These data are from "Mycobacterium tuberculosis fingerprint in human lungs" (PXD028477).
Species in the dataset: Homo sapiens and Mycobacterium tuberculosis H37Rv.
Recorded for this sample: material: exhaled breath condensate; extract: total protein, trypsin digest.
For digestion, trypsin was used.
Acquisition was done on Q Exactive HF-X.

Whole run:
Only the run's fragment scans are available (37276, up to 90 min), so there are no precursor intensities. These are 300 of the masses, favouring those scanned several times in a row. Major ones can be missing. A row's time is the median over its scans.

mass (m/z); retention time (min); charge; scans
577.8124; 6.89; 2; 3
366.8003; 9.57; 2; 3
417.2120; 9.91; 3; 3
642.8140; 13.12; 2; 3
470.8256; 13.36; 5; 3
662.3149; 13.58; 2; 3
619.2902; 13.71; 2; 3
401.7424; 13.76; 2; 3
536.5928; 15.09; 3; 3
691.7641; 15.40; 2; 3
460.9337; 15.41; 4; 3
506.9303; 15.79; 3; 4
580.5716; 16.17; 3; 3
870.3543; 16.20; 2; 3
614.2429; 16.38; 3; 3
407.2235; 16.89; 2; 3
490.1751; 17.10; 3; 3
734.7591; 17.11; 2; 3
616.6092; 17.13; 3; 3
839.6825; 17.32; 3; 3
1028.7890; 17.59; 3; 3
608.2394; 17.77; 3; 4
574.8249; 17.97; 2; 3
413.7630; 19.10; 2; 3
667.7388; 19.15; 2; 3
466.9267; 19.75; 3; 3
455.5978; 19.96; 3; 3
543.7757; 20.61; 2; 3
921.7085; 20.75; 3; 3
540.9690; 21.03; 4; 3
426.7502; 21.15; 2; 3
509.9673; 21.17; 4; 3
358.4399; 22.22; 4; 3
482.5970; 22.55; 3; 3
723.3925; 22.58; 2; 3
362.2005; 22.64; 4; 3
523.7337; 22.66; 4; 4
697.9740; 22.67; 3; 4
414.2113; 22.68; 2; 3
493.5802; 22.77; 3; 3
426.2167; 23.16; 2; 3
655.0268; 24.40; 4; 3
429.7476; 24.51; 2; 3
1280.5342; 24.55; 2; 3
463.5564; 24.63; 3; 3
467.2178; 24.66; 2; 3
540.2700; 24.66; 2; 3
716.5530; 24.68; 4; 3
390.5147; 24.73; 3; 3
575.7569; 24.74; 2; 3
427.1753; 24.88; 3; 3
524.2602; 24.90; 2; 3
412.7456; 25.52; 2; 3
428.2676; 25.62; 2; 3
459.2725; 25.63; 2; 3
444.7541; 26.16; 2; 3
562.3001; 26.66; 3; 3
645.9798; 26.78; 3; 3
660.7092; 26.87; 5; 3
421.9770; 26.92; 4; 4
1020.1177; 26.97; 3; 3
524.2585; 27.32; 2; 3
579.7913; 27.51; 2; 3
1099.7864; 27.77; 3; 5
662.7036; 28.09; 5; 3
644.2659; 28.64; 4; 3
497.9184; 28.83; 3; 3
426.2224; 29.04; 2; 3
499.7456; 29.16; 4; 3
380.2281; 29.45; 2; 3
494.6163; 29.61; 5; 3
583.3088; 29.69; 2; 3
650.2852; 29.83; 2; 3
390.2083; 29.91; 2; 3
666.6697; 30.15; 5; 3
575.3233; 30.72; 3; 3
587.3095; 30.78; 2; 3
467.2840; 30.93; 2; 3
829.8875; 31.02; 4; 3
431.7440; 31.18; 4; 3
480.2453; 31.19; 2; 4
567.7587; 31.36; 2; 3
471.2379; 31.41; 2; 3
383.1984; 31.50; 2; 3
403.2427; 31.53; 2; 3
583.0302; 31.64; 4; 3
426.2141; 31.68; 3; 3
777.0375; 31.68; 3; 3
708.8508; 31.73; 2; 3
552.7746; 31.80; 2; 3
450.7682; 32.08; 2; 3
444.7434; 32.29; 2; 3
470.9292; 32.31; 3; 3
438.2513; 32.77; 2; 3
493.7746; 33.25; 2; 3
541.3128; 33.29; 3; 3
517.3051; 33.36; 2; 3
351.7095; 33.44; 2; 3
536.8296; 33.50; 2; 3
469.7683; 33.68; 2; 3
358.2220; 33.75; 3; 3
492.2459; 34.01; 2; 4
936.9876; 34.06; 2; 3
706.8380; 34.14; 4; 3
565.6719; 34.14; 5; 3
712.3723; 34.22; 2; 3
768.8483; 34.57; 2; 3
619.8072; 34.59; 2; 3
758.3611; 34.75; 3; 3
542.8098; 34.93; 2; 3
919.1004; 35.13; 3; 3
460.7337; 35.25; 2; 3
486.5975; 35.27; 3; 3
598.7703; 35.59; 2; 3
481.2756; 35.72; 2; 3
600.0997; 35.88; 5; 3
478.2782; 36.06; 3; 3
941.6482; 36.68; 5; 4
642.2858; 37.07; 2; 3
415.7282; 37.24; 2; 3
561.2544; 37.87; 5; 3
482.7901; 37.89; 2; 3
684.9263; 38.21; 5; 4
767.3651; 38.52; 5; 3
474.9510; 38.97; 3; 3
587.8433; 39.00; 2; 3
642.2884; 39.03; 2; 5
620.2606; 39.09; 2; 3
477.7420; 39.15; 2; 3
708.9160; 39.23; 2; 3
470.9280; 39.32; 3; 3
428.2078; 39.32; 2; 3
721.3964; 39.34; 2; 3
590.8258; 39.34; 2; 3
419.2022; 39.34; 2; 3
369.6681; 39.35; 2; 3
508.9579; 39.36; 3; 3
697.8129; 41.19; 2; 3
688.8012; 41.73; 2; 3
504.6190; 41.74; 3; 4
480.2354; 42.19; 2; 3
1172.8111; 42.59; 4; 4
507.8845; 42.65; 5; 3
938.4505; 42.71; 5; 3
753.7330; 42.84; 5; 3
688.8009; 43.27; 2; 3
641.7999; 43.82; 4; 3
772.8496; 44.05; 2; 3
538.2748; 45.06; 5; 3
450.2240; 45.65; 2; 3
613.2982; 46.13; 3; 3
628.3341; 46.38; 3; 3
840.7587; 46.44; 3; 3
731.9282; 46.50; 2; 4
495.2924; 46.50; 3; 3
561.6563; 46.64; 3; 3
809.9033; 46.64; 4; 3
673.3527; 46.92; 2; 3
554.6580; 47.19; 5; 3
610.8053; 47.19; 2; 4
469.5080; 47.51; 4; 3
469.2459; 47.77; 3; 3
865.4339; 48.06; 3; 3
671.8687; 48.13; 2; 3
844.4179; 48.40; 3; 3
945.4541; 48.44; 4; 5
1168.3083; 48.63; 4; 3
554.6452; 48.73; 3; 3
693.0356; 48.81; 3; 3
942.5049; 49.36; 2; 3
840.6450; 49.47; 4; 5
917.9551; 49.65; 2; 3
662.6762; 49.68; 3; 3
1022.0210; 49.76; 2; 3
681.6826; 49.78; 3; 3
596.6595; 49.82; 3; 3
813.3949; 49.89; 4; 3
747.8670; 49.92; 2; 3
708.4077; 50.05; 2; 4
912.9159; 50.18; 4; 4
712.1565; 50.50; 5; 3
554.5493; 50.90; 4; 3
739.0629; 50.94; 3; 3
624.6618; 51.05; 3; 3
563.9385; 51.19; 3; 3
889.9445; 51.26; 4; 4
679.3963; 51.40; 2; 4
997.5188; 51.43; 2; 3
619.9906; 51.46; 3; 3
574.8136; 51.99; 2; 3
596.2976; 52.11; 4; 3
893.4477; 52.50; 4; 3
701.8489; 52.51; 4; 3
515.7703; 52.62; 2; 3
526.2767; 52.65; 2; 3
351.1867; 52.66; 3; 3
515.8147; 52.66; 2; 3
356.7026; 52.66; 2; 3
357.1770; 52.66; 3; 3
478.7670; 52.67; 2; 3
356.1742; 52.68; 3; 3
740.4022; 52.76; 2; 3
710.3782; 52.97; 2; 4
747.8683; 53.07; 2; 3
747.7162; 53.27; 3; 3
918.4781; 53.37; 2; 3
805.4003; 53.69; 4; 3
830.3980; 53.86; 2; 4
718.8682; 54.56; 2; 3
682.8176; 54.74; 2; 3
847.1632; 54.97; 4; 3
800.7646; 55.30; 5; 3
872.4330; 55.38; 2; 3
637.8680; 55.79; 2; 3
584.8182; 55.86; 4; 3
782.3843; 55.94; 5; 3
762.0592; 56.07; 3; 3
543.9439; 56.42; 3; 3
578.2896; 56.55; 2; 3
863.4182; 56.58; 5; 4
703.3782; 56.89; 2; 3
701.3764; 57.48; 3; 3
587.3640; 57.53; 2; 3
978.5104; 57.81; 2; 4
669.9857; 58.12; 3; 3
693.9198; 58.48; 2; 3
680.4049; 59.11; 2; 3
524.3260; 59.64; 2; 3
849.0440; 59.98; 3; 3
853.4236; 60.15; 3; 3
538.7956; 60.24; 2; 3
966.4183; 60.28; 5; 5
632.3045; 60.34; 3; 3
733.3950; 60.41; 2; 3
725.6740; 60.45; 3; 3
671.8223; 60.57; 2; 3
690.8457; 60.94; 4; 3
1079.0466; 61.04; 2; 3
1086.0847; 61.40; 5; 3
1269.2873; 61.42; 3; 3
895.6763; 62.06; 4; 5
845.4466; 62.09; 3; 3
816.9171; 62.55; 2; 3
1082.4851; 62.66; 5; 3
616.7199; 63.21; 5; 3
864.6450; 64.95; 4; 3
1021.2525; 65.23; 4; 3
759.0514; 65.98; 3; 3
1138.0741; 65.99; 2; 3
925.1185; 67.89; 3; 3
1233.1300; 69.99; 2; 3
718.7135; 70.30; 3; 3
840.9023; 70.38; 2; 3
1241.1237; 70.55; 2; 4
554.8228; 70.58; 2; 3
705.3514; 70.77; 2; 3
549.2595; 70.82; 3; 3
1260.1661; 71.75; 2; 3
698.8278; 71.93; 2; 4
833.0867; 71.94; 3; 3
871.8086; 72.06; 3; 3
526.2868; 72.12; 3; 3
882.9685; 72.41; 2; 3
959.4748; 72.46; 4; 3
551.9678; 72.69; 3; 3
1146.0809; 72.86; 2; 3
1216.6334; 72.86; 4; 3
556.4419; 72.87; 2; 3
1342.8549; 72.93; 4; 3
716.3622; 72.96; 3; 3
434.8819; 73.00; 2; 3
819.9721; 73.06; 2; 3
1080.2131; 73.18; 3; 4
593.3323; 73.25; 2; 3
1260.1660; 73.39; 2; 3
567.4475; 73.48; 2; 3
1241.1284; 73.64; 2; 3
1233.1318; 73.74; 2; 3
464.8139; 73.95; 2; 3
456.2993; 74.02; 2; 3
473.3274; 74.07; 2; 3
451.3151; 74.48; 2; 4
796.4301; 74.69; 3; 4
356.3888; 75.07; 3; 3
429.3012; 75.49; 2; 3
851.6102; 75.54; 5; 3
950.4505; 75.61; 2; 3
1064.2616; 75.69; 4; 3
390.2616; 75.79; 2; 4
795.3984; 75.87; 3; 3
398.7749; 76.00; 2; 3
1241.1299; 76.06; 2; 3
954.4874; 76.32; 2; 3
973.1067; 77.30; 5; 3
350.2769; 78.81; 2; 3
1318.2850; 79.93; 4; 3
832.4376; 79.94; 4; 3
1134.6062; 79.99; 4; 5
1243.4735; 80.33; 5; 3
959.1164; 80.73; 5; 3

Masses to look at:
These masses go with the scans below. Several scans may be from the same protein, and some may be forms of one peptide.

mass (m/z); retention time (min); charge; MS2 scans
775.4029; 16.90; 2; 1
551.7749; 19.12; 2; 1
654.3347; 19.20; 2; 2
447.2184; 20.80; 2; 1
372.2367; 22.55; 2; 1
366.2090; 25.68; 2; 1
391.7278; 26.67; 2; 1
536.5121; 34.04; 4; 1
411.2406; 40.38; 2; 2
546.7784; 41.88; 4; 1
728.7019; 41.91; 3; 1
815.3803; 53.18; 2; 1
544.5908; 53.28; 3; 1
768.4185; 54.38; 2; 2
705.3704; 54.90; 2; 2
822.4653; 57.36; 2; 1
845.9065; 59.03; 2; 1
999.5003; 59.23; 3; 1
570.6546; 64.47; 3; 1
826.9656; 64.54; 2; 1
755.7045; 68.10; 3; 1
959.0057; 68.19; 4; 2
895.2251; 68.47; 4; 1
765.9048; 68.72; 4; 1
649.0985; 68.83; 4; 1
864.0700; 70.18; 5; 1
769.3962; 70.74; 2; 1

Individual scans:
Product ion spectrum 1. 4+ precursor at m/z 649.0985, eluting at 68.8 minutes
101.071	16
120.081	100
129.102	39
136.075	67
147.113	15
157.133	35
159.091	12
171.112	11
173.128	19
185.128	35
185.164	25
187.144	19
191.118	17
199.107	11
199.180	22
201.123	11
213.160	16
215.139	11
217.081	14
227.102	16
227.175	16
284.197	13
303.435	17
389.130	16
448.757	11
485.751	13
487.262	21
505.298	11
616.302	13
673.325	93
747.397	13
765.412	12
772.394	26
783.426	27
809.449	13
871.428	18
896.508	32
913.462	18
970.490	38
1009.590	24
Explained peaks: 487.262 is y4, 616.302 is y5 +E, 673.325 is y6 +G, 772.394 is y7 +V, 970.490 is y9 +PT, 485.751 is y9++, 783.426 is b8, 896.508 is b9 +I, 1009.590 is b10 +I, 765.412 is b8-H2O, 389.130 is internal TDGD
Assignment: LPEGSVSLIILLTDGDPTVGETNPR - 0.90
Source protein: Inter-alpha-trypsin inhibitor heavy chain H4 (ITIH4, Q14624)

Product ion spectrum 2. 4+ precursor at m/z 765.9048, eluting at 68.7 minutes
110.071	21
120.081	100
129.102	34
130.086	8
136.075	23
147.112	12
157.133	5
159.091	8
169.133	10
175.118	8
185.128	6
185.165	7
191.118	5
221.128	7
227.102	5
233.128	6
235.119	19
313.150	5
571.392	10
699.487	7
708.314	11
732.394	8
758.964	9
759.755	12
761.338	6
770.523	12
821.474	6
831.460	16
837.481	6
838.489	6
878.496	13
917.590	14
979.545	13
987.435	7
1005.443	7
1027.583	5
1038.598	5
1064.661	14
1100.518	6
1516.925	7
Explained peaks: 147.112 is y1 +K, 821.474 is y7, 878.496 is y8 +G, 979.545 is y9 +T, 732.394 is b6, 831.460 is b7 +V, 1027.583 is b9 +PV, 129.102 is y1-H2O, 130.086 is y1-NH3, 313.150 is internal PTN, 120.081 is immonium F, 136.075 is immonium Y
Assignment: VEKFDLVPVPTNLYGDFFTGDAYVILK - 0.90
Source protein: Gelsolin (GSN, P06396)

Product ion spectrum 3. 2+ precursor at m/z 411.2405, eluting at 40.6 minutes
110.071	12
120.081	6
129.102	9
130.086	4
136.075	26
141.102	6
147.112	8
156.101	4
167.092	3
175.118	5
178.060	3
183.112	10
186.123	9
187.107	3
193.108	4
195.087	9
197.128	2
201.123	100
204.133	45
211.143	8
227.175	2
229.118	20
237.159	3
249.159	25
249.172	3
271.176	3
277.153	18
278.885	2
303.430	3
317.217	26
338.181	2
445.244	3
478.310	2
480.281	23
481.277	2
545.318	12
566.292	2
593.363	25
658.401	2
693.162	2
Explained peaks: 147.112 is y1 +K, 204.133 is y2 +G, 317.217 is y3 +I, 480.281 is y4 +Y, 593.363 is y5 +L, 229.118 is b2 +DL, 129.102 is y1-H2O, 130.086 is y1-NH3, 186.123 is y2-H2O, 187.107 is y2-NH3, 201.123 is a2, 227.175 is internal LL, 249.159 is internal LY-CO, 277.153 is internal LY, 136.075 is immonium Y
Assignment: DLLYIGK - 0.90
Source protein: Complement factor B (CFB, P00751)

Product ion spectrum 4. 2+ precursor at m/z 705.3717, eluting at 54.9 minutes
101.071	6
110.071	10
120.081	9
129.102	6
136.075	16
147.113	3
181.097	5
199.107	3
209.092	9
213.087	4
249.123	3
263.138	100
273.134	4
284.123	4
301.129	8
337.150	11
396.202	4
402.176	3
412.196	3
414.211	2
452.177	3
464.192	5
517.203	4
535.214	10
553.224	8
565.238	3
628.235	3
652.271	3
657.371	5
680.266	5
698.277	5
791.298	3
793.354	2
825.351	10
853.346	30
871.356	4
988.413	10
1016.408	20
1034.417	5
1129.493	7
Explained peaks: 147.113 is y1 +K, 657.371 is y5, 284.123 is b3 +APD, 129.102 is y1-H2O, 101.071 is immonium Q
Assignment: APDLQDLPWQVK - 0.90
Source protein: Vitamin K-dependent protein Z (PROZ, P22891)

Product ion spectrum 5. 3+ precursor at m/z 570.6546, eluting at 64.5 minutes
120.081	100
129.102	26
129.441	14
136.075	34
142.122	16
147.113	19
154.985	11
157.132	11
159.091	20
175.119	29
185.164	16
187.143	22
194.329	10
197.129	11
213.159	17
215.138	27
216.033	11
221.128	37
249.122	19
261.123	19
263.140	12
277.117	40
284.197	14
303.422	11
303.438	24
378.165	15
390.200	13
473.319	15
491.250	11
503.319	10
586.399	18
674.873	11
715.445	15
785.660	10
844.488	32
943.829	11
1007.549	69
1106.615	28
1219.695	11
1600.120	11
Explained peaks: 175.119 is y1 +R, 473.319 is y3 +LK(cam), 586.399 is y4 +L, 715.445 is y5 +E, 844.488 is y6 +E, 1007.549 is y7 +Y, 1106.615 is y8 +V, 1219.695 is y9 +L, 674.873 is y10++ +E, 215.138 is b2 +IT, 491.250 is b4 +FE, 197.129 is b2-H2O, 187.143 is a2, 185.164 is internal LV-CO, 213.159 is internal LV, 221.128 is internal TF-CO, 249.122 is internal TF, 263.140 is internal VY, 277.117 is internal FE, 378.165 is internal TFE, 390.200 is internal FEL, 120.081 is immonium F, 136.075 is immonium Y
Assignment: ITFELVYEELLK(cam)R - 0.75
Source protein: Inter-alpha-trypsin inhibitor heavy chain H4 (ITIH4, Q14624), if the peptide is right

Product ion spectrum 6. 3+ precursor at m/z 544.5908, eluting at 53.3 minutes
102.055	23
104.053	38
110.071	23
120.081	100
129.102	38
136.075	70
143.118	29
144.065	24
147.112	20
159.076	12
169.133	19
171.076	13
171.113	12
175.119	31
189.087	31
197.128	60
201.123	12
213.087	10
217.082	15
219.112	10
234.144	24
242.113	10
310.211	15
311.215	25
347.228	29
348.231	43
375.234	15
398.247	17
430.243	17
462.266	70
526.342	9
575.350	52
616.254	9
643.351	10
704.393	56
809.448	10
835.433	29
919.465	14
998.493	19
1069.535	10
Explained peaks: 175.119 is y1 +R, 375.234 is y3 +SL, 462.266 is y4 +S, 575.350 is y5 +L, 704.393 is y6 +E, 835.433 is y7 +M, 998.493 is y8 +Y, 1069.535 is y9 +A, 217.082 is b2 +DT, 616.254 is b7-H2O, 189.087 is a2, 159.076 is internal SA, 201.123 is internal LS, 102.055 is immonium E, 104.053 is immonium M, 136.075 is immonium Y
Assignment: DTSASTAYMELSSLR - 0.99
Source protein: Immunoglobulin heavy variable 1-3 (IGHV1-3, A0A0C4DH29)

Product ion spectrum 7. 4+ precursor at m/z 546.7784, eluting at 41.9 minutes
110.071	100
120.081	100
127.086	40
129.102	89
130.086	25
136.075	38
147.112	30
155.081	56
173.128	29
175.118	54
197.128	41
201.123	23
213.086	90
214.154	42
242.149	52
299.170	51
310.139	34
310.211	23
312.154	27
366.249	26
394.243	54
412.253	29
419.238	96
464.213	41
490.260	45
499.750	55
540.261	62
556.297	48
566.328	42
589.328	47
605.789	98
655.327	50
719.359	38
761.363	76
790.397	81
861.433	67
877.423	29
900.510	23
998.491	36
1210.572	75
Explained peaks: 175.118 is y1 +R, 419.238 is y3 +PF, 556.297 is y4 +H, 719.359 is y5 +Y, 790.397 is y6 +A, 861.433 is y7 +A, 998.491 is y8 +H, 499.750 is y8++, 1210.572 is y10 +PD, 605.789 is y10++, 655.327 is y11++ +V, 761.363 is y13++ +PD, 540.261 is y14+++ +P, 242.149 is b2 +QL, 299.170 is b3 +G, 412.253 is b4 +L, 566.328 is b6 +PG, 394.243 is b4-H2O, 214.154 is a2, 127.086 is internal PG-CO, 155.081 is internal PG, 197.128 is internal VP, 213.086 is internal PD, 310.139 is internal PPD, 312.154 is internal PDV, 464.213 is internal PGPPD, 110.071 is immonium H, 120.081 is immonium F, 136.075 is immonium Y
Assignment: QLGLPGPPDVPDHAAYHPFR - 0.99
Source protein: Inter-alpha-trypsin inhibitor heavy chain H4 (ITIH4, Q14624)

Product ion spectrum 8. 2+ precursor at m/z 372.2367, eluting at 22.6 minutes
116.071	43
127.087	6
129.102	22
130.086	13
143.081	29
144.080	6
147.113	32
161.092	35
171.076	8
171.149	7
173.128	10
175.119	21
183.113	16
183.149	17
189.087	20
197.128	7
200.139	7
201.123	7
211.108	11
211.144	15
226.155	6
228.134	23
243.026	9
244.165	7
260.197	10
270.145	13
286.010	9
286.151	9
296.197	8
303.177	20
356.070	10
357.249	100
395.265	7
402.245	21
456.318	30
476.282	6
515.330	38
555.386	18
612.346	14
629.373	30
Explained peaks: 147.113 is y1 +K, 260.197 is y2 +L, 357.249 is y3 +P, 456.318 is y4 +V, 555.386 is y5 +V, 189.087 is b2 +ST, 129.102 is y1-H2O, 130.086 is y1-NH3, 171.076 is b2-H2O, 270.145 is b3-H2O, 161.092 is a2, 296.197 is internal VVP
Assignment: STVVPLK - 0.99

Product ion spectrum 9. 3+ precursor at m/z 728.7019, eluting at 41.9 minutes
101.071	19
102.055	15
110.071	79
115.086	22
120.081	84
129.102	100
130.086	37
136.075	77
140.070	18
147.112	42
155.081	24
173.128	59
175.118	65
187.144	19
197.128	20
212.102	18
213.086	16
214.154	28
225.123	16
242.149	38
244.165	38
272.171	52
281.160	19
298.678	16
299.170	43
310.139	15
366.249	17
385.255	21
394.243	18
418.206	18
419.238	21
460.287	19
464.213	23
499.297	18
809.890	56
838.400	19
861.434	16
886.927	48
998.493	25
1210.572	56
Same neutral mass as scan 7, at another charge and at about the same time. Recurring here: that scan's b2, b3, y1, y3, y7, y8 and y10.
Explained peaks: 175.118 is y1 +R, 419.238 is y3 +PF, 861.434 is y7, 998.493 is y8 +H, 1210.572 is y10 +PD, 809.890 is y14++, 838.400 is y15++ +G, 886.927 is y16++ +P, 242.149 is b2 +QL, 299.170 is b3 +G, 225.123 is b2-NH3, 281.160 is b3-H2O, 394.243 is b4-H2O, 101.071 is a1, 214.154 is a2, 155.081 is internal PG, 197.128 is internal VP, 213.086 is internal PD, 310.139 is internal PPD, 464.213 is internal PGPPD, 110.071 is immonium H, 120.081 is immonium F, 136.075 is immonium Y
Assignment: QLGLPGPPDVPDHAAYHPFR - 0.98
Source protein: Inter-alpha-trypsin inhibitor heavy chain H4 (ITIH4, Q14624)

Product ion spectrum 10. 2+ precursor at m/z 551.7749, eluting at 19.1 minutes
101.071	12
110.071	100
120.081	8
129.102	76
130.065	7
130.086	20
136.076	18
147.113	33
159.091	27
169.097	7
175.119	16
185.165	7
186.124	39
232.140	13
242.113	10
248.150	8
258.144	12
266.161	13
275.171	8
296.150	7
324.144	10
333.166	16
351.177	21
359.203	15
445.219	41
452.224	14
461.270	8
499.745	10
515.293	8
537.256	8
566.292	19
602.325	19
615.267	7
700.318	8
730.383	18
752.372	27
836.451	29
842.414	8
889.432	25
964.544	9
Explained peaks: 147.113 is y1 +K, 275.171 is y2 +Q, 566.292 is y4 +YQ, 752.372 is y5 +W, 889.432 is y6 +H, 445.219 is y6++, 351.177 is b3 +NVH, 537.256 is b4 +W, 700.318 is b5 +Y, 129.102 is y1-H2O, 130.086 is y1-NH3, 258.144 is y2-NH3, 333.166 is b3-H2O, 186.124 is a2, 296.150 is internal HW-CO, 324.144 is internal HW, 615.267 is internal HWYQ, 101.071 is immonium Q, 110.071 is immonium H, 136.076 is immonium Y, 159.091 is immonium W
Assignment: NVHWYQQK - 0.99
Source protein: Immunoglobulin lambda variable 3-9 (IGLV3-9, A0A075B6K5)

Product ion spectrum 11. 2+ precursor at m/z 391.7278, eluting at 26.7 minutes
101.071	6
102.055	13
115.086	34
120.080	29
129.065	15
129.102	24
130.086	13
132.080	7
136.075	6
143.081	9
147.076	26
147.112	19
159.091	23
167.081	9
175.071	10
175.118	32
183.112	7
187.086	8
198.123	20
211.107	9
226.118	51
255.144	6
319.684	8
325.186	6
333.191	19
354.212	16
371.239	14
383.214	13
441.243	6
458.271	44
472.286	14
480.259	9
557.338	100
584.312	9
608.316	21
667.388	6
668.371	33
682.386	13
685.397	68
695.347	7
Explained peaks: 175.118 is y1 +R, 371.239 is y3 +PV, 458.271 is y4 +S, 557.338 is y5 +V, 685.397 is y6 +Q, 226.118 is b2 +PQ, 325.186 is b3 +V, 354.212 is y3-NH3, 441.243 is y4-NH3, 667.388 is y6-H2O, 668.371 is y6-NH3, 198.123 is a2, 383.214 is p-NH3++, 101.071 is immonium Q
Assignment: PQVSPVR - 0.99
Source protein: Carboxypeptidase N catalytic chain (CPN1, P15169)

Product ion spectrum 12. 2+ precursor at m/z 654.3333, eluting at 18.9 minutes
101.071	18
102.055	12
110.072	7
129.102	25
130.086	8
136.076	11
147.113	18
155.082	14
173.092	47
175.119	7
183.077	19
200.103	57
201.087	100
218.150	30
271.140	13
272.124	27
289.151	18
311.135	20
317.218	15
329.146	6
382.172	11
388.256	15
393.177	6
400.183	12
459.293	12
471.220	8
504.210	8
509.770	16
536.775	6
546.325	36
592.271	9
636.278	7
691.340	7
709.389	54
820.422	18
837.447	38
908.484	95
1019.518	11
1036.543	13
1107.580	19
Explained peaks: 147.113 is y1 +K, 218.150 is y2 +A, 317.218 is y3 +V, 388.256 is y4 +A, 459.293 is y5 +A, 546.325 is y6 +S, 709.389 is y7 +Y, 837.447 is y8 +Q, 908.484 is y9 +A, 1036.543 is y10 +Q, 1107.580 is y11 +A, 201.087 is b2 +AE, 272.124 is b3 +A, 400.183 is b4 +Q, 471.220 is b5 +A, 129.102 is y1-H2O, 130.086 is y1-NH3, 820.422 is y8-NH3, 1019.518 is y10-NH3, 509.770 is y10-H2O++, 183.077 is b2-H2O, 382.172 is b4-H2O, 173.092 is a2, 200.103 is internal AQ, 271.140 is internal AQA, 311.135 is internal EAQ-H2O, 329.146 is internal EAQ, 393.177 is internal YSAA, 101.071 is immonium Q, 102.055 is immonium E, 136.076 is immonium Y
Assignment: AEAQAQYSAAVAK - 0.99
Source protein: Inter-alpha-trypsin inhibitor heavy chain H4 (ITIH4, Q14624)

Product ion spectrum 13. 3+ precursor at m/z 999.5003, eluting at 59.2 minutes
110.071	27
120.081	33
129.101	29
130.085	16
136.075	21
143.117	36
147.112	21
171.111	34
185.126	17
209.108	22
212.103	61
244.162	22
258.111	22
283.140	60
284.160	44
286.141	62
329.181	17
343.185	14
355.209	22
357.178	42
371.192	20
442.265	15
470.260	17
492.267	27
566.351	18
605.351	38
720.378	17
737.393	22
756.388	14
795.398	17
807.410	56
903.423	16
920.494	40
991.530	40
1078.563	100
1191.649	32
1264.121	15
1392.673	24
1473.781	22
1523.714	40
Explained peaks: 147.112 is y1 +K, 355.209 is y3 +AH, 492.267 is y4 +H, 605.351 is y5 +L, 720.378 is y6 +D, 807.410 is y7 +S, 920.494 is y8 +L, 991.530 is y9 +A, 1078.563 is y10 +S, 1191.649 is y11 +L, 1473.781 is y14 +PNA, 737.393 is y14++, 1264.121 is y24++, 171.111 is b2 +VA, 286.141 is b3 +D, 357.178 is b4 +A, 470.260 is b5 +L, 756.388 is b8 +TNA, 1392.673 is b14, 1523.714 is b15 +M, 903.423 is b18++ +PNA, 129.101 is y1-H2O, 130.085 is y1-NH3, 143.117 is a2, 329.181 is a4, 442.265 is a5, 212.103 is internal PN, 283.140 is internal PNA, 371.192 is internal ADAL, 110.071 is immonium H
Assignment: VADALTNAVAHVDDMPNALSALSDLHAHK - 0.99
Source protein: Hemoglobin subunit alpha (HBA1, P69905) (or a close relative)

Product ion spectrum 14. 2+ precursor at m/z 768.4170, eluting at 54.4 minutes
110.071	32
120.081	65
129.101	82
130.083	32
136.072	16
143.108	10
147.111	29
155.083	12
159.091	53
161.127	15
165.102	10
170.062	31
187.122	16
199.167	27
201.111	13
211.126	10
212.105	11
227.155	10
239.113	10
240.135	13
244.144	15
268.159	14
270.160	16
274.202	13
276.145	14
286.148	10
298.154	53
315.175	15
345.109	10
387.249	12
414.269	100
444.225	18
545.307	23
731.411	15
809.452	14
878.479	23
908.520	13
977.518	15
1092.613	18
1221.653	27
Explained peaks: 147.111 is y1 +K, 414.269 is y4 +PGL, 545.307 is y5 +M, 731.411 is y7 +SV, 878.479 is y8 +F, 1092.613 is y10 +TL, 1221.653 is y11 +E, 444.225 is b3 +WKE, 129.101 is y1-H2O, 298.154 is b2-NH3, 155.083 is internal PG, 120.081 is immonium F, 159.091 is immonium W
Assignment: WKETLFSVMPGLK - 0.99
Source protein: Inter-alpha-trypsin inhibitor heavy chain H4 (ITIH4, Q14624)

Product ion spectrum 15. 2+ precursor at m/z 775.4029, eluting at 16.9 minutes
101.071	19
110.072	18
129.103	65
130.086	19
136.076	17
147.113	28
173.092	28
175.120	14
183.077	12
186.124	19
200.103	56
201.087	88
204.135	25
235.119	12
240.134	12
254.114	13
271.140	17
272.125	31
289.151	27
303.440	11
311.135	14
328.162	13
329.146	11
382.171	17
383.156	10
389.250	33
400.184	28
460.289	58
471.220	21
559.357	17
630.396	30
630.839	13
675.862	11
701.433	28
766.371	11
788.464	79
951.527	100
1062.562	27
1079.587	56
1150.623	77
Compared with scan 12, the neutral mass is about 242.14 Da heavier. The peaks in common include scan 12's b2, b3, b4, b5 and y1. Moved by the same mass: that scan's y2 to 460.289 (y4 here), y3 to 559.357 (y5 here), y4 to 630.396 (y6 here), y5 to 701.433 (y7 here), y6 to 788.464 (y8 here).
Explained peaks: 147.113 is y1 +K, 204.135 is y2 +G, 389.250 is y3 +K(cam), 460.289 is y4 +A, 559.357 is y5 +V, 630.396 is y6 +A, 701.433 is y7 +A, 788.464 is y8 +S, 951.527 is y9 +Y, 1079.587 is y10 +Q, 1150.623 is y11 +A, 201.087 is b2 +AE, 272.125 is b3 +A, 400.184 is b4 +Q, 471.220 is b5 +A, 129.103 is y1-H2O, 130.086 is y1-NH3, 186.124 is y2-H2O, 1062.562 is y10-NH3, 630.839 is y12-H2O++, 183.077 is b2-H2O, 254.114 is b3-H2O, 382.171 is b4-H2O, 383.156 is b4-NH3, 173.092 is a2, 200.103 is internal AQ, 271.140 is internal AQA, 311.135 is internal EAQ-H2O, 328.162 is internal QAQ, 329.146 is internal EAQ, 101.071 is immonium Q, 136.076 is immonium Y
Assignment: AEAQAQYSAAVAK(cam)GK - 0.90
Source protein: Inter-alpha-trypsin inhibitor heavy chain H4 (ITIH4, Q14624)

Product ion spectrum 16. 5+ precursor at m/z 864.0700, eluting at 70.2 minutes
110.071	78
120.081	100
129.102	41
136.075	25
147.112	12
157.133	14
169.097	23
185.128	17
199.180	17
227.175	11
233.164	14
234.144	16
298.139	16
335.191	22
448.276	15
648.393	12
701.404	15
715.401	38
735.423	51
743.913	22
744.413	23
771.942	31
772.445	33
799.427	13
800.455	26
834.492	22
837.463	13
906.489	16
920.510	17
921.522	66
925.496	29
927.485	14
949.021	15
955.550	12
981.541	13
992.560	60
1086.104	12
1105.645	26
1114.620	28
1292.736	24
Explained peaks: 147.112 is y1 +K, 234.144 is y2 +S, 335.191 is y3 +T, 448.276 is y4 +L, 648.393 is y6 +TV, 735.423 is y7 +S, 834.492 is y8 +V, 921.522 is y9 +S, 992.560 is y10 +A, 1105.645 is y11 +L, 925.496 is y26+++, 227.175 is b2 +LL, 837.463 is b7, 1292.736 is b12, 715.401 is b13++ +H, 771.942 is b14++ +L, 920.510 is b17++ +PAE, 129.102 is y1-H2O, 199.180 is a2, 157.133 is internal LA-CO, 169.097 is internal PA, 185.128 is internal LA, 298.139 is internal PAE, 110.071 is immonium H, 120.081 is immonium F, 772.445 is b14++ isotope
Assignment: LLSHC(cam)LLVTLAAHLPAEFTPAVHASLDK(cm)FLASVSTVLTSK - 0.25
Source protein: Hemoglobin subunit alpha (HBA1, P69905) (or a close relative), if the peptide is right

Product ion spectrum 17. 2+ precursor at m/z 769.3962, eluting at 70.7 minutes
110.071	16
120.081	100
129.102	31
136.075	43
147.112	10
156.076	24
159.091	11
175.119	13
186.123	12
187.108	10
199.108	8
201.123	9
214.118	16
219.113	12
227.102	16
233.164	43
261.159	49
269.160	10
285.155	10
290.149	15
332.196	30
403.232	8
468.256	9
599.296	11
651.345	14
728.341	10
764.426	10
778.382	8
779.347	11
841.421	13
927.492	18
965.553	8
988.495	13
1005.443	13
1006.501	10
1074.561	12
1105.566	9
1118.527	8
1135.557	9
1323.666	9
Explained peaks: 156.076 is y1 +H, 269.160 is y2 +L, 468.256 is y4 +AQ, 599.296 is y5 +M, 728.341 is y6 +E, 841.421 is y7 +L, 988.495 is y8 +F, 1135.557 is y9 +F, 261.159 is b2 +LF, 332.196 is b3 +A, 403.232 is b4 +A, 1118.527 is y9-NH3, 233.164 is a2, 219.113 is internal FA, 290.149 is internal FAA, 110.071 is immonium H, 120.081 is immonium F
Assignment: LFAAFFLEMAQLH - 0.99
Source protein: Beta-Ala-His dipeptidase (CNDP1, Q96KN2)

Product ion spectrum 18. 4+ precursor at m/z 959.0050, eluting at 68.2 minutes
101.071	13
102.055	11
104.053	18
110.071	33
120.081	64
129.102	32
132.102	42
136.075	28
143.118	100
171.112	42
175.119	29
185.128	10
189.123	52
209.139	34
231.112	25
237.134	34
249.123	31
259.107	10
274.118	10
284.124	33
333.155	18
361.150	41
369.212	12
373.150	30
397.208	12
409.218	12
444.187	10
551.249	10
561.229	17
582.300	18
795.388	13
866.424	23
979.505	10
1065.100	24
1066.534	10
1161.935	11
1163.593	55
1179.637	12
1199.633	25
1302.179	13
Explained peaks: 175.119 is y1 +R, 1065.100 is y18++, 1179.637 is y21++ +GGD, 1302.179 is y23++ +NM, 1161.935 is y31+++, 1199.633 is y32+++ +I, 237.134 is b2 +HV, 209.139 is a2, 102.055 is immonium E, 104.053 is immonium M, 110.071 is immonium H, 136.075 is immonium Y
Assignment: HVIILMTDGLHNMGGDPITVIDEIRDLLYIGKDR - 0.60
Source protein: Complement factor B (CFB, P00751), if the peptide is right

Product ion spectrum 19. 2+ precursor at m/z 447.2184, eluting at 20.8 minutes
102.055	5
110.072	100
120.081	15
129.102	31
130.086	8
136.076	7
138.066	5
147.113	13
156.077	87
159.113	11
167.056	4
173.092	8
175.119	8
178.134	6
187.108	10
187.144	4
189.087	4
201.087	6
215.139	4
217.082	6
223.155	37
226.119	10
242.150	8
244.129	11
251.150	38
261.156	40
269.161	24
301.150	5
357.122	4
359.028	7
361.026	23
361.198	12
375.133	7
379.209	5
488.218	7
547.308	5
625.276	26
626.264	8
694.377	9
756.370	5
Explained peaks: 156.077 is y1 +H, 269.161 is y2 +I, 756.370 is y6, 251.150 is b2 +HL, 379.209 is b3 +Q, 625.276 is b5 +MD, 138.066 is y1-H2O, 626.264 is y5-NH3, 361.198 is b3-H2O, 223.155 is a2, 242.150 is internal LQ, 375.133 is internal QMD, 488.218 is internal LQMD, 110.072 is immonium H
Assignment: HLQMDIH - 0.95
Source protein: Inter-alpha-trypsin inhibitor heavy chain H4 (ITIH4, Q14624)

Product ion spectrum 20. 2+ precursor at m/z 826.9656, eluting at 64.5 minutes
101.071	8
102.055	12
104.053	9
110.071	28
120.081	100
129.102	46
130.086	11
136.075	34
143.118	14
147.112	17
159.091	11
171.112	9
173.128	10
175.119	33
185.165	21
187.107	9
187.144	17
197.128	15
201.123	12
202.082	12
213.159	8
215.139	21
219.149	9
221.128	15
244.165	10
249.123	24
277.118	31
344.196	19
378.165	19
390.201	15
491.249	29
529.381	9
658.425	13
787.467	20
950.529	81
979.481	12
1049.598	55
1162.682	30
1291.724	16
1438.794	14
Explained peaks: 175.119 is y1 +R, 529.381 is y4 +LLK, 658.425 is y5 +E, 787.467 is y6 +E, 950.529 is y7 +Y, 1049.598 is y8 +V, 1162.682 is y9 +L, 1291.724 is y10 +E, 1438.794 is y11 +F, 215.139 is b2 +IT, 491.249 is b4 +FE, 197.128 is b2-H2O, 344.196 is b3-H2O, 187.144 is a2, 185.165 is internal LV-CO, 213.159 is internal LV, 221.128 is internal TF-CO, 249.123 is internal TF, 277.118 is internal FE, 378.165 is internal TFE, 390.201 is internal FEL, 102.055 is immonium E, 120.081 is immonium F, 136.075 is immonium Y
Assignment: ITFELVYEELLKR - 0.99
Source protein: Inter-alpha-trypsin inhibitor heavy chain H4 (ITIH4, Q14624)

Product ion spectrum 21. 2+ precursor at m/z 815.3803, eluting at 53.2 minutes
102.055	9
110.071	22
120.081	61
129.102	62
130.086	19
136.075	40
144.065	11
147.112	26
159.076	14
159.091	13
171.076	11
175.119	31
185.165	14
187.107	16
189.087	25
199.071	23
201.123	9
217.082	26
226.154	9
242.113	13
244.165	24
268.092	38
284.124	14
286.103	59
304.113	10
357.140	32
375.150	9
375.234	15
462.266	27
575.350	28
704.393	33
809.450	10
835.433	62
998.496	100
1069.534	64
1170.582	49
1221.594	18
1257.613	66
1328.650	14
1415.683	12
Explained peaks: none made
Assignment: no confident match

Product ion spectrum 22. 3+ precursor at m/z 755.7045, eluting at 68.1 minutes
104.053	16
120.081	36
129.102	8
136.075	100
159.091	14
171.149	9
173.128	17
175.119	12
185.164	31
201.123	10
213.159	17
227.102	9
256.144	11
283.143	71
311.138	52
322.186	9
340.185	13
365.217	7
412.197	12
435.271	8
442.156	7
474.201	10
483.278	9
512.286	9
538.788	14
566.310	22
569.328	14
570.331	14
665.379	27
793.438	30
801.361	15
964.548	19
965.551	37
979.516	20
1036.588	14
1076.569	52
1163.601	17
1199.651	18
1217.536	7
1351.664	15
Explained peaks: 175.119 is y1 +R, 322.186 is y2 +F, 435.271 is y3 +L, 566.310 is y4 +M, 665.379 is y5 +V, 793.438 is y6 +Q, 979.516 is y7 +W, 1076.569 is y8 +P, 538.788 is y8++, 1163.601 is y9 +S, 1351.664 is y11 +GM, 213.159 is b2 +IV, 801.361 is b8, 185.164 is a2, 412.197 is internal PWQ, 104.053 is immonium M, 120.081 is immonium F, 159.091 is immonium W
Assignment: IVEGSDAEIGMSPWQVMLFR - 0.99
Source protein: Prothrombin (F2, P00734)

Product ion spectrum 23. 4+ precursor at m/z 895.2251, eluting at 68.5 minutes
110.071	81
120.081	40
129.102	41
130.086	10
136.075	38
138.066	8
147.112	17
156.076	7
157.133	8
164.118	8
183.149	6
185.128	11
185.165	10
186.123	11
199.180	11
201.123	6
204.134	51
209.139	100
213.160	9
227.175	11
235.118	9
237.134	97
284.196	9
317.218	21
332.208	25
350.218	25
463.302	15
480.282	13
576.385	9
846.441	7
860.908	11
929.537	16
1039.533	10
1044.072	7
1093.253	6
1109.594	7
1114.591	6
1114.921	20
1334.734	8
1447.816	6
Against scan 3, this peptide measures about 2756.40 Da heavier. Recurring here: scan 3's y1, y2, y3 and y4.
Explained peaks: 147.112 is y1 +K, 204.134 is y2 +G, 317.218 is y3 +I, 480.282 is y4 +Y, 1334.734 is y11, 1447.816 is y12 +I, 929.537 is y16++, 1044.072 is y19++ +GGD, 1114.591 is y30+++, 237.134 is b2 +HV, 350.218 is b3 +I, 463.302 is b4 +I, 576.385 is b5 +L, 1109.594 is b10, 860.908 is b16++, 129.102 is y1-H2O, 130.086 is y1-NH3, 186.123 is y2-H2O, 332.208 is b3-H2O, 209.139 is a2, 185.165 is internal VI-CO, 199.180 is internal II-CO, 201.123 is internal TV, 213.160 is internal VI, 227.175 is internal II, 110.071 is immonium H, 136.075 is immonium Y, 1114.921 is y30+++ isotope
Assignment: HVIILM(ox)TDGLHNMGGDPITVIDEIRDLLYIGK - 0.75; HVIILMTDGLHNM(ox)GGDPITVIDEIRDLLYIGK - 0.15
The peaks do not settle the modification site.
Source protein: Complement factor B (CFB, P00751)

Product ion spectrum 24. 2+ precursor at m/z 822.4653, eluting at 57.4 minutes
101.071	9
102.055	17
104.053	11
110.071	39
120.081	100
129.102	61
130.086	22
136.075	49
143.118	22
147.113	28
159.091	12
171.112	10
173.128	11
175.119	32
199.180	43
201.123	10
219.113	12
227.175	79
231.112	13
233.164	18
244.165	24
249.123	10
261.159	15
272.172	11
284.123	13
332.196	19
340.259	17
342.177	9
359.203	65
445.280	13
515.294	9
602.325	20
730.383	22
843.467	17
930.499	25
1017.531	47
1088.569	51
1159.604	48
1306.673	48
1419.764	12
Explained peaks: none made
Assignment: unassigned

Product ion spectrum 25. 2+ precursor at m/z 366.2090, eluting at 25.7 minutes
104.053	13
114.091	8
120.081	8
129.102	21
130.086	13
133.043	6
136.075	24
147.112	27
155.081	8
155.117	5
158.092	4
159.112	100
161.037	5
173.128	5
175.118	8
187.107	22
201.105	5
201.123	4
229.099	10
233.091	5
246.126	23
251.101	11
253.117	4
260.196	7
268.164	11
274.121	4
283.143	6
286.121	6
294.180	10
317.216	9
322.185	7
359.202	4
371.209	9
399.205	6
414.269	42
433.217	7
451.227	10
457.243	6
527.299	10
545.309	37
Compared with scan 14, this peptide measures about 804.42 Da lighter. Recurring here: that scan's y1, y4 and y5.
Explained peaks: 147.112 is y1 +K, 260.196 is y2 +L, 317.216 is y3 +G, 414.269 is y4 +P, 545.309 is y5 +M, 187.107 is b2 +SV, 129.102 is y1-H2O, 130.086 is y1-NH3, 159.112 is a2, 155.081 is internal PG, 201.105 is internal MP-CO, 229.099 is internal MP, 268.164 is internal PGL, 286.121 is internal MPG, 399.205 is internal MPGL, 104.053 is immonium M
Assignment: SVMPGLK - 0.99
Source protein: Inter-alpha-trypsin inhibitor heavy chain H4 (ITIH4, Q14624)

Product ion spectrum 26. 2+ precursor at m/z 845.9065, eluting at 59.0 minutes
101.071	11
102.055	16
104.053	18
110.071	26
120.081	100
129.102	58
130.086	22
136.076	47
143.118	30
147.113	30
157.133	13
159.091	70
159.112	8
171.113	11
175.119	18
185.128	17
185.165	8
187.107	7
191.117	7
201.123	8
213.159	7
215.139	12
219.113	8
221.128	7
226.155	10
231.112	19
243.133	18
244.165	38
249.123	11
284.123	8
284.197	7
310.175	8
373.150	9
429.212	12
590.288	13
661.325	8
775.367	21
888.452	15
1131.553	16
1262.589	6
Explained peaks: 147.113 is y1 +K, 590.288 is y6, 661.325 is y7 +A, 775.367 is y8 +N, 888.452 is y9 +I, 1131.553 is y11 +GW, 1262.589 is y12 +M, 243.133 is b2 +LE, 429.212 is b3 +W, 129.102 is y1-H2O, 130.086 is y1-NH3, 215.139 is a2, 102.055 is immonium E, 104.053 is immonium M, 159.091 is immonium W
Assignment: LEWMGWINAGNGNTK - 0.99
Source protein: Immunoglobulin heavy variable 1-3 (IGHV1-3, A0A0C4DH29)

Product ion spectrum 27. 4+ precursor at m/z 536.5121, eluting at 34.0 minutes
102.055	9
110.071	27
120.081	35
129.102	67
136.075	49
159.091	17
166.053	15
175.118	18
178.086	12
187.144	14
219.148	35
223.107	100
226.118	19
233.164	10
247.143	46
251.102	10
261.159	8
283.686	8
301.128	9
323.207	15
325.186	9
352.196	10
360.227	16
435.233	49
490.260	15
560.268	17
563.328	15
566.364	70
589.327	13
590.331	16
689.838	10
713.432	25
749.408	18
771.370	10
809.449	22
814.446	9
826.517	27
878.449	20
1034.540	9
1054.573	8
Explained peaks: 175.118 is y1 +R, 435.233 is y3 +PY, 563.328 is y4 +K, 749.408 is y5 +W, 878.449 is y6 +E, 1034.540 is y8 +GV, 689.838 is y11++ +SEQ, 771.370 is y12++ +Y, 560.268 is y13+++ +H, 251.102 is b2 +SY, 223.107 is a2, 301.128 is internal HY, 352.196 is internal TIH, 102.055 is immonium E, 110.071 is immonium H, 136.075 is immonium Y, 159.091 is immonium W
Assignment: SYTIHYSEQGVEWKPYR - 0.99
Source protein: Coagulation factor V (F5, P12259)

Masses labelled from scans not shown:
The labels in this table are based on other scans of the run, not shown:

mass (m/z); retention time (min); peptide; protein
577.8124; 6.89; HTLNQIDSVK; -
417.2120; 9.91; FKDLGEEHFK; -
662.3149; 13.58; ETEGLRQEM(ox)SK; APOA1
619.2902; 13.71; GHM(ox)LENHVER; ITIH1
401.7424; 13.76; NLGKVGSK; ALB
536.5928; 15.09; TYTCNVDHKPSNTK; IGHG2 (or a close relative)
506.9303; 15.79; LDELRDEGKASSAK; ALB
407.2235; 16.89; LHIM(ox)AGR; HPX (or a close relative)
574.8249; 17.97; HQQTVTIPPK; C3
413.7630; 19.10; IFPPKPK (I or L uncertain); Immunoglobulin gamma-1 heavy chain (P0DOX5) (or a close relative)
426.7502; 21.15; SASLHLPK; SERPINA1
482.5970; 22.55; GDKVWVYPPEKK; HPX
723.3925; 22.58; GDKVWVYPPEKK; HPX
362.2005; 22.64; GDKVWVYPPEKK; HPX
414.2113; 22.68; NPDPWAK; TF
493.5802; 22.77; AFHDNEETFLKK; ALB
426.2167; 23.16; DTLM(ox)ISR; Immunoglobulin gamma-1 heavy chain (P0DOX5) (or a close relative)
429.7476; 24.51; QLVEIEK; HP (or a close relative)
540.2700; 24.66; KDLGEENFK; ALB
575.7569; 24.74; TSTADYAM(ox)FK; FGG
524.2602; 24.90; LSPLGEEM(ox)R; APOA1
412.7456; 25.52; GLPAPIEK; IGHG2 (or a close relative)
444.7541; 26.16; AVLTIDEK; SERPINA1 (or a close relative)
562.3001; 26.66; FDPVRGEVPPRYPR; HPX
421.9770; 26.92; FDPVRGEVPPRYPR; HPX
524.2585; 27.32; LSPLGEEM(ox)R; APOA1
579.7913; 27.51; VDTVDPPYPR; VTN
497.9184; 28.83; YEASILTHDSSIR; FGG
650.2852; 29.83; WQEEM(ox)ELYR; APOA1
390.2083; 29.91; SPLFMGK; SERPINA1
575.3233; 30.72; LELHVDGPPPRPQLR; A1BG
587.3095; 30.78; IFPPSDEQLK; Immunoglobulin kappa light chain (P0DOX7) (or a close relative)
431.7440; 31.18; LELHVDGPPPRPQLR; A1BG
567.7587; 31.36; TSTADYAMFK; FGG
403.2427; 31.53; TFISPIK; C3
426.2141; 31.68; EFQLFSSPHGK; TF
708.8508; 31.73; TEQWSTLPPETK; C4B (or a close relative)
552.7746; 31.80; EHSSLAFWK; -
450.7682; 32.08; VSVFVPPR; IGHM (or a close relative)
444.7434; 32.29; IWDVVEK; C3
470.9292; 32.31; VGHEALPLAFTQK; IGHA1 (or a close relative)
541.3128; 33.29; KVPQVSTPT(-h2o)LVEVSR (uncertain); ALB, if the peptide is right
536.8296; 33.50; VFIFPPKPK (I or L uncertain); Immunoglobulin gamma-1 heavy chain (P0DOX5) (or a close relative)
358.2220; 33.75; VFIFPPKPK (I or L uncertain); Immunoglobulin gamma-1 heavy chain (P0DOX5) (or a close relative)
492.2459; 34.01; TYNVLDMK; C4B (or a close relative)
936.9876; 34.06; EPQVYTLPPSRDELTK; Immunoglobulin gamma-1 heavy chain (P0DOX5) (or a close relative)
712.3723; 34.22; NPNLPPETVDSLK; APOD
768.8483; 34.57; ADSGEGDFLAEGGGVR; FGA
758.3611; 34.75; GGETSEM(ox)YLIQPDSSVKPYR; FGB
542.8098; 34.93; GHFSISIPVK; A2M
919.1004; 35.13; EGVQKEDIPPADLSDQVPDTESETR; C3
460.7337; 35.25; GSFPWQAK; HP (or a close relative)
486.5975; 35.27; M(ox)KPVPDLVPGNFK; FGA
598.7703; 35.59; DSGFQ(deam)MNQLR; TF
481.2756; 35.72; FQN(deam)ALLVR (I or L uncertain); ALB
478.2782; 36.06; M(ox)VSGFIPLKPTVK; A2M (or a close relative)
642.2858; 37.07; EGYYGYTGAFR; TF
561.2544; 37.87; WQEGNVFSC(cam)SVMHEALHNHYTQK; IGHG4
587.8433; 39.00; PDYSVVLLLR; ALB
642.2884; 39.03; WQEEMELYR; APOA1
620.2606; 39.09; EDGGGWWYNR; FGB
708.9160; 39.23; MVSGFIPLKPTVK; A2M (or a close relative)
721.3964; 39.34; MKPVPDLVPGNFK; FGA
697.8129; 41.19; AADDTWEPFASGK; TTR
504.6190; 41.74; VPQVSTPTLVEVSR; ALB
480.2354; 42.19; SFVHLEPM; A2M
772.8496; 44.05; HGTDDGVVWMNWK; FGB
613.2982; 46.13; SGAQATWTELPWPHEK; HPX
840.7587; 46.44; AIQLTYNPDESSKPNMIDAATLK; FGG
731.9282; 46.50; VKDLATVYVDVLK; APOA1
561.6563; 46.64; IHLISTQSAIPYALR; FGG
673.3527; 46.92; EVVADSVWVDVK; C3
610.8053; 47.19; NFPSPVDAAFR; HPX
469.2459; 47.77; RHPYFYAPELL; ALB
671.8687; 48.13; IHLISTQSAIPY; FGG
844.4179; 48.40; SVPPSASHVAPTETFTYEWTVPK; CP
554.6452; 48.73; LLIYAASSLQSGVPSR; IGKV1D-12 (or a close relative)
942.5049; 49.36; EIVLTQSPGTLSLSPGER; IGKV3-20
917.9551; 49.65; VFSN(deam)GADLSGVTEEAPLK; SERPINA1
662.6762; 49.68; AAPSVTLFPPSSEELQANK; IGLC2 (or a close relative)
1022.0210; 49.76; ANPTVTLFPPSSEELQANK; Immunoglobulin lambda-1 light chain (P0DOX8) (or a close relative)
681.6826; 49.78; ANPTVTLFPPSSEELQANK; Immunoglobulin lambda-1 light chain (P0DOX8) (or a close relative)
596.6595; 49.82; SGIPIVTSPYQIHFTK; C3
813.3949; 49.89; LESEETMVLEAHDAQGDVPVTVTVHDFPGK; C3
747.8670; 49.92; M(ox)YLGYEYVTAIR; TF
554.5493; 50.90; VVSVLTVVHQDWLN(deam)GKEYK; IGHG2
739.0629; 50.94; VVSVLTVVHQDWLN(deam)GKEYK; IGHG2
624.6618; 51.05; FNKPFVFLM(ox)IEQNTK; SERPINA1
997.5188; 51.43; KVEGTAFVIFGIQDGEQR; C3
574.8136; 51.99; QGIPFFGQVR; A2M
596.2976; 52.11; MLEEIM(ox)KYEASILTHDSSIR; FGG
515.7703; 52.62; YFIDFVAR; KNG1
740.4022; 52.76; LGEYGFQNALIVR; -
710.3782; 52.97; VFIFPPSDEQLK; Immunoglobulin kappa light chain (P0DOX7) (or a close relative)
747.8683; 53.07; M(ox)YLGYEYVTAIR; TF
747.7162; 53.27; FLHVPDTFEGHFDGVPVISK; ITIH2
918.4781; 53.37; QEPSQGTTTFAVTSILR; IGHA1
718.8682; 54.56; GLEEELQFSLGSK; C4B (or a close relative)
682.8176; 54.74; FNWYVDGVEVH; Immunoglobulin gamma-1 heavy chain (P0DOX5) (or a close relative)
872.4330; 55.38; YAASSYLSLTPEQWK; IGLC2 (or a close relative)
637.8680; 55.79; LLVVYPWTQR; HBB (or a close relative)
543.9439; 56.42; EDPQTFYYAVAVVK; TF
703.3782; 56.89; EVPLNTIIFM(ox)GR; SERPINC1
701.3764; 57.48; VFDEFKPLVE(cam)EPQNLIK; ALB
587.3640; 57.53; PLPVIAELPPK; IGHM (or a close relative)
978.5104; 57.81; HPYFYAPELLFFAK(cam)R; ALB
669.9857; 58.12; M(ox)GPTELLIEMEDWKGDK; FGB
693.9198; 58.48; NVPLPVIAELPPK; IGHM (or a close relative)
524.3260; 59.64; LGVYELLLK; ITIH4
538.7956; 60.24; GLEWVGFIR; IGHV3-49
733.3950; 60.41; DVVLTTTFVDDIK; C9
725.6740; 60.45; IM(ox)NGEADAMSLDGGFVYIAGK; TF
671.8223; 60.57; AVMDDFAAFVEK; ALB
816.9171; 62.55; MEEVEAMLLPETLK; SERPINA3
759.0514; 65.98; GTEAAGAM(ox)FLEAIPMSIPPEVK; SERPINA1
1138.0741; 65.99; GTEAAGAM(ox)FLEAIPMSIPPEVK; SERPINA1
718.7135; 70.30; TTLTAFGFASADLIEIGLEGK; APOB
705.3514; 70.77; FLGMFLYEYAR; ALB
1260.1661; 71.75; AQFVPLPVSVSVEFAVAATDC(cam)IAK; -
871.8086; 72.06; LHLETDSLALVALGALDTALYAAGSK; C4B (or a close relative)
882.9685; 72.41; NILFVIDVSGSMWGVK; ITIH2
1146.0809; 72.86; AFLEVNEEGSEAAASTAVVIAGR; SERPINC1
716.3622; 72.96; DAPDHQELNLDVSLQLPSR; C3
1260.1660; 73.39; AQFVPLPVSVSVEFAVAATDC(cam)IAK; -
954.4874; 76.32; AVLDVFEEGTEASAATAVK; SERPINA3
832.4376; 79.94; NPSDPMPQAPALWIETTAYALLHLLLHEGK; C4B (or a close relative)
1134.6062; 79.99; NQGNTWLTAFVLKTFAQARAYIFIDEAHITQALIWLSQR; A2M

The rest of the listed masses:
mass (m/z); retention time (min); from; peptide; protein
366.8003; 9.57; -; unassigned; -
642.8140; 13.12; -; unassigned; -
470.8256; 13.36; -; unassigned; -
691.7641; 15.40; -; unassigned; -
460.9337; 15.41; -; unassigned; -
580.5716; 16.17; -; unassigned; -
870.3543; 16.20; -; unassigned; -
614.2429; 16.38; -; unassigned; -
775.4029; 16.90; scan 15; AEAQAQYSAAVAK(cam)GK; ITIH4
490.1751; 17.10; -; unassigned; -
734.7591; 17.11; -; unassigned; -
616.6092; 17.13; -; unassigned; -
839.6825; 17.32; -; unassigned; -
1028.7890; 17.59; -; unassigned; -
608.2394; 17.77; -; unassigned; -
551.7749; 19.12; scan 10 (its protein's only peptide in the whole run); NVHWYQQK; IGLV3-9 (rests on one peptide)
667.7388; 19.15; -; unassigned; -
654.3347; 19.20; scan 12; AEAQAQYSAAVAK; ITIH4
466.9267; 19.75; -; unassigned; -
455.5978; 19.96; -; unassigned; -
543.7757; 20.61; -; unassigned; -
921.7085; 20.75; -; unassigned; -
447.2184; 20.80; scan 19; HLQMDIH; ITIH4
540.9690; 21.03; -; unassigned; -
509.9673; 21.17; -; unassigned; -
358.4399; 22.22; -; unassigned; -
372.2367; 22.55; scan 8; STVVPLK; -
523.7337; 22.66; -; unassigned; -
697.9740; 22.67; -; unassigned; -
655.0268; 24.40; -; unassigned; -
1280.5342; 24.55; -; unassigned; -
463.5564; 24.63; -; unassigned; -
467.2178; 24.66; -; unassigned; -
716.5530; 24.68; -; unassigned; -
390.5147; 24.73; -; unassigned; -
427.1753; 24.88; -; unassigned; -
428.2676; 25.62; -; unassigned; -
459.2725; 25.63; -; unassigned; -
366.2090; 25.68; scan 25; SVMPGLK; ITIH4
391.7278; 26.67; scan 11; PQVSPVR; CPN1
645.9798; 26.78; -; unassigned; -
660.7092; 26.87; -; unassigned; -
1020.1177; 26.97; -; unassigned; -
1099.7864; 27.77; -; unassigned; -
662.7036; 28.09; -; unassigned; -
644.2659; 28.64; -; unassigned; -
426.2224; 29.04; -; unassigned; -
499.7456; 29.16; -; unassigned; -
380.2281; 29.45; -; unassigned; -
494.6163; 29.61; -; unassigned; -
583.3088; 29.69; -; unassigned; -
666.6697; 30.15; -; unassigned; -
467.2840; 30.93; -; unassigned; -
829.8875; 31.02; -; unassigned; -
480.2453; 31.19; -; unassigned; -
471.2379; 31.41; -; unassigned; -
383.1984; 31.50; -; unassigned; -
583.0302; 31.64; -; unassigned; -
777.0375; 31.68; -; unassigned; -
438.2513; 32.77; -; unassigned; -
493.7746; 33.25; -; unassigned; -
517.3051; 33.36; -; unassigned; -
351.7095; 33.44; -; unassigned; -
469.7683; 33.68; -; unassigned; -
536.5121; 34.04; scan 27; SYTIHYSEQGVEWKPYR; F5
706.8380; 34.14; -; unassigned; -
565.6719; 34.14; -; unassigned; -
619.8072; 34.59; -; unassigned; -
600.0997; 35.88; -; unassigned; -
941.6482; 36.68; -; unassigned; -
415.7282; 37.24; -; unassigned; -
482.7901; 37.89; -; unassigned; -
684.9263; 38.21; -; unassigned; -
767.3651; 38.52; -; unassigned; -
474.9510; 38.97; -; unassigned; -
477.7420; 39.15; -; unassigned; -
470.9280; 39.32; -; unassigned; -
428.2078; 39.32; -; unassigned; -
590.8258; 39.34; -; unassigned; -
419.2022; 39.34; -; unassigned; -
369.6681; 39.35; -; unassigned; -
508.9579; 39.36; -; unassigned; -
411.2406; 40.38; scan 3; DLLYIGK; CFB
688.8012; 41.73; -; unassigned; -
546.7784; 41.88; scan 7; QLGLPGPPDVPDHAAYHPFR; ITIH4
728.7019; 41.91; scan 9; QLGLPGPPDVPDHAAYHPFR; ITIH4
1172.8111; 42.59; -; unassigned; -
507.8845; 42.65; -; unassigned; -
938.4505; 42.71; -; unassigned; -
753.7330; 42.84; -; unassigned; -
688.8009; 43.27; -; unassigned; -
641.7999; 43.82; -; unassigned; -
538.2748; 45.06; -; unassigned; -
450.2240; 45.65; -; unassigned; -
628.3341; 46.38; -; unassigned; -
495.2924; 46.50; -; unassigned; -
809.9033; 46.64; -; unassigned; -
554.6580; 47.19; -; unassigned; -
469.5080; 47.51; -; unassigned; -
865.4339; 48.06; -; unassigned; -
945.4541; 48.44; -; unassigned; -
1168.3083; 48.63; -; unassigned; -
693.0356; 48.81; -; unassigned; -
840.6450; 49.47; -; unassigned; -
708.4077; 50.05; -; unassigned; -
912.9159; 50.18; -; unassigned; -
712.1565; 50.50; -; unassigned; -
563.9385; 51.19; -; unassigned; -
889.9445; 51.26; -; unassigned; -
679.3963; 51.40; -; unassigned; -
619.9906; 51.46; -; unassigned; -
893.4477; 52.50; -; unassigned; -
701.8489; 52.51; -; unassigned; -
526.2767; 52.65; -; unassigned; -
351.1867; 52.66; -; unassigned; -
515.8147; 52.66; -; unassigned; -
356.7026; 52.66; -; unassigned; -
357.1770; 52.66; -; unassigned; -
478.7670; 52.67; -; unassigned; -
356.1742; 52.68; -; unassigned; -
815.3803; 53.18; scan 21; unassigned; -
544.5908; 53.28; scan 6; DTSASTAYMELSSLR; IGHV1-3
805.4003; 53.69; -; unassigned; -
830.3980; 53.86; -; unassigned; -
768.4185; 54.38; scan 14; WKETLFSVMPGLK; ITIH4
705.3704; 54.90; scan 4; APDLQDLPWQVK; PROZ
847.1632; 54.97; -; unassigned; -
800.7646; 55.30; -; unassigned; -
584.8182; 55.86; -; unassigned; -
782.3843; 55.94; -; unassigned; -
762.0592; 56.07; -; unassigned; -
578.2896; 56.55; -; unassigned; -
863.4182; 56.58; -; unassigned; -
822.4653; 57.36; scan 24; unassigned; -
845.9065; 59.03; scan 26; LEWMGWINAGNGNTK; IGHV1-3
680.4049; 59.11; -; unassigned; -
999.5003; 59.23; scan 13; VADALTNAVAHVDDMPNALSALSDLHAHK; HBA1 (or a close relative)
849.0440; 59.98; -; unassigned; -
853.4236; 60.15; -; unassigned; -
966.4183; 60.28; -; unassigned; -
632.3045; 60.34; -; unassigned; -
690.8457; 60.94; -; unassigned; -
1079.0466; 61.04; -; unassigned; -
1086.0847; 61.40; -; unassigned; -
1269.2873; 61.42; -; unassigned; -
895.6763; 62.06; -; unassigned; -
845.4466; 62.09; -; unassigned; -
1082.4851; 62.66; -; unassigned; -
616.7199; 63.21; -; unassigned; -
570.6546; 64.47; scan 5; ITFELVYEELLK(cam)R (uncertain); ITIH4, if the peptide is right
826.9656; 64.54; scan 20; ITFELVYEELLKR; ITIH4
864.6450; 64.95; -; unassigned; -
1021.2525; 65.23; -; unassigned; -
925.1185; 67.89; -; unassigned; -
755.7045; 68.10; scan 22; IVEGSDAEIGMSPWQVMLFR; F2
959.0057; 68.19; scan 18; HVIILMTDGLHNMGGDPITVIDEIRDLLYIGKDR (uncertain); CFB, if the peptide is right
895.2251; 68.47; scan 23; HVIILM(ox)TDGLHNMGGDPITVIDEIRDLLYIGK (site uncertain); CFB
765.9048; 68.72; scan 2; VEKFDLVPVPTNLYGDFFTGDAYVILK; GSN
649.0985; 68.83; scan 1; LPEGSVSLIILLTDGDPTVGETNPR; ITIH4
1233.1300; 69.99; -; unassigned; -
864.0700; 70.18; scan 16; LLSHC(cam)LLVTLAAHLPAEFTPAVHASLDK(cm)FLASVSTVLTSK (only a guess); HBA1 (or a close relative), if the peptide is right
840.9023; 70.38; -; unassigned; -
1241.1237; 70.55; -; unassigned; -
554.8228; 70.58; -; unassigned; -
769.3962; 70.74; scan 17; LFAAFFLEMAQLH; CNDP1
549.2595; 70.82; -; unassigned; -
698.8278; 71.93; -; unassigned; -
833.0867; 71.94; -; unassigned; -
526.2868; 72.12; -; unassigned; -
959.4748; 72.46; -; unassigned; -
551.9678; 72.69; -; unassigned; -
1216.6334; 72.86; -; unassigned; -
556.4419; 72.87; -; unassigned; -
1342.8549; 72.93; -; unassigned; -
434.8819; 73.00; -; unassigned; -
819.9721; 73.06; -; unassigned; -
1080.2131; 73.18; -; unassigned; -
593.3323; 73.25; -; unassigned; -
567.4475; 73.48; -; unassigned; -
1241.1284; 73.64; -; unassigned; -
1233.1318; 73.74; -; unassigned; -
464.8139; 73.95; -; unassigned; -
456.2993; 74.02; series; likely a PEG-type polymer or detergent, in a series with steps of C2H4O; -
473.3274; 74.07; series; likely a PEG-type polymer or detergent, in a series with steps of C2H4O; -
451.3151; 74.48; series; likely a PEG-type polymer or detergent, in a series with steps of C2H4O; -
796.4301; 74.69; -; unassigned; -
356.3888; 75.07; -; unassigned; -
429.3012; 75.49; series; likely a PEG-type polymer or detergent, in a series with steps of C2H4O; -
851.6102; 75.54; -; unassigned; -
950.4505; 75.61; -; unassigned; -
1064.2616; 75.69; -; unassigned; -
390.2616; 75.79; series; likely a PEG-type polymer or detergent, in a series with steps of C2H4O; -
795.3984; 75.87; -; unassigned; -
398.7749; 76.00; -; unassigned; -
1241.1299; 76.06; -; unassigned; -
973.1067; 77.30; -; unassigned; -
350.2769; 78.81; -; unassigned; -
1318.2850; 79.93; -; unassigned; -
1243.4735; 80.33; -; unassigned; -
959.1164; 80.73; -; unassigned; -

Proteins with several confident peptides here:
- Scans 1, 7, 9, 12, 14, 15, 19, 20 and 25: 8 peptides of Inter-alpha-trypsin inhibitor heavy chain H4 (ITIH4, Q14624). These scans cover residues 99-113, 140-152, 171-177, 372-396, 669-688 and 814-826 of its 930 residues. Scan 5 may belong here too.
- Scans 3 and 23: 2 peptides of Complement factor B (CFB, P00751). These scans cover residues 382-413 of its 764 residues. Scan 18 may belong here too.
- Scans 6 and 26: 2 peptides of Immunoglobulin heavy variable 1-3 (IGHV1-3, A0A0C4DH29). These scans cover residues 64-78 and 92-106 of its 117 residues.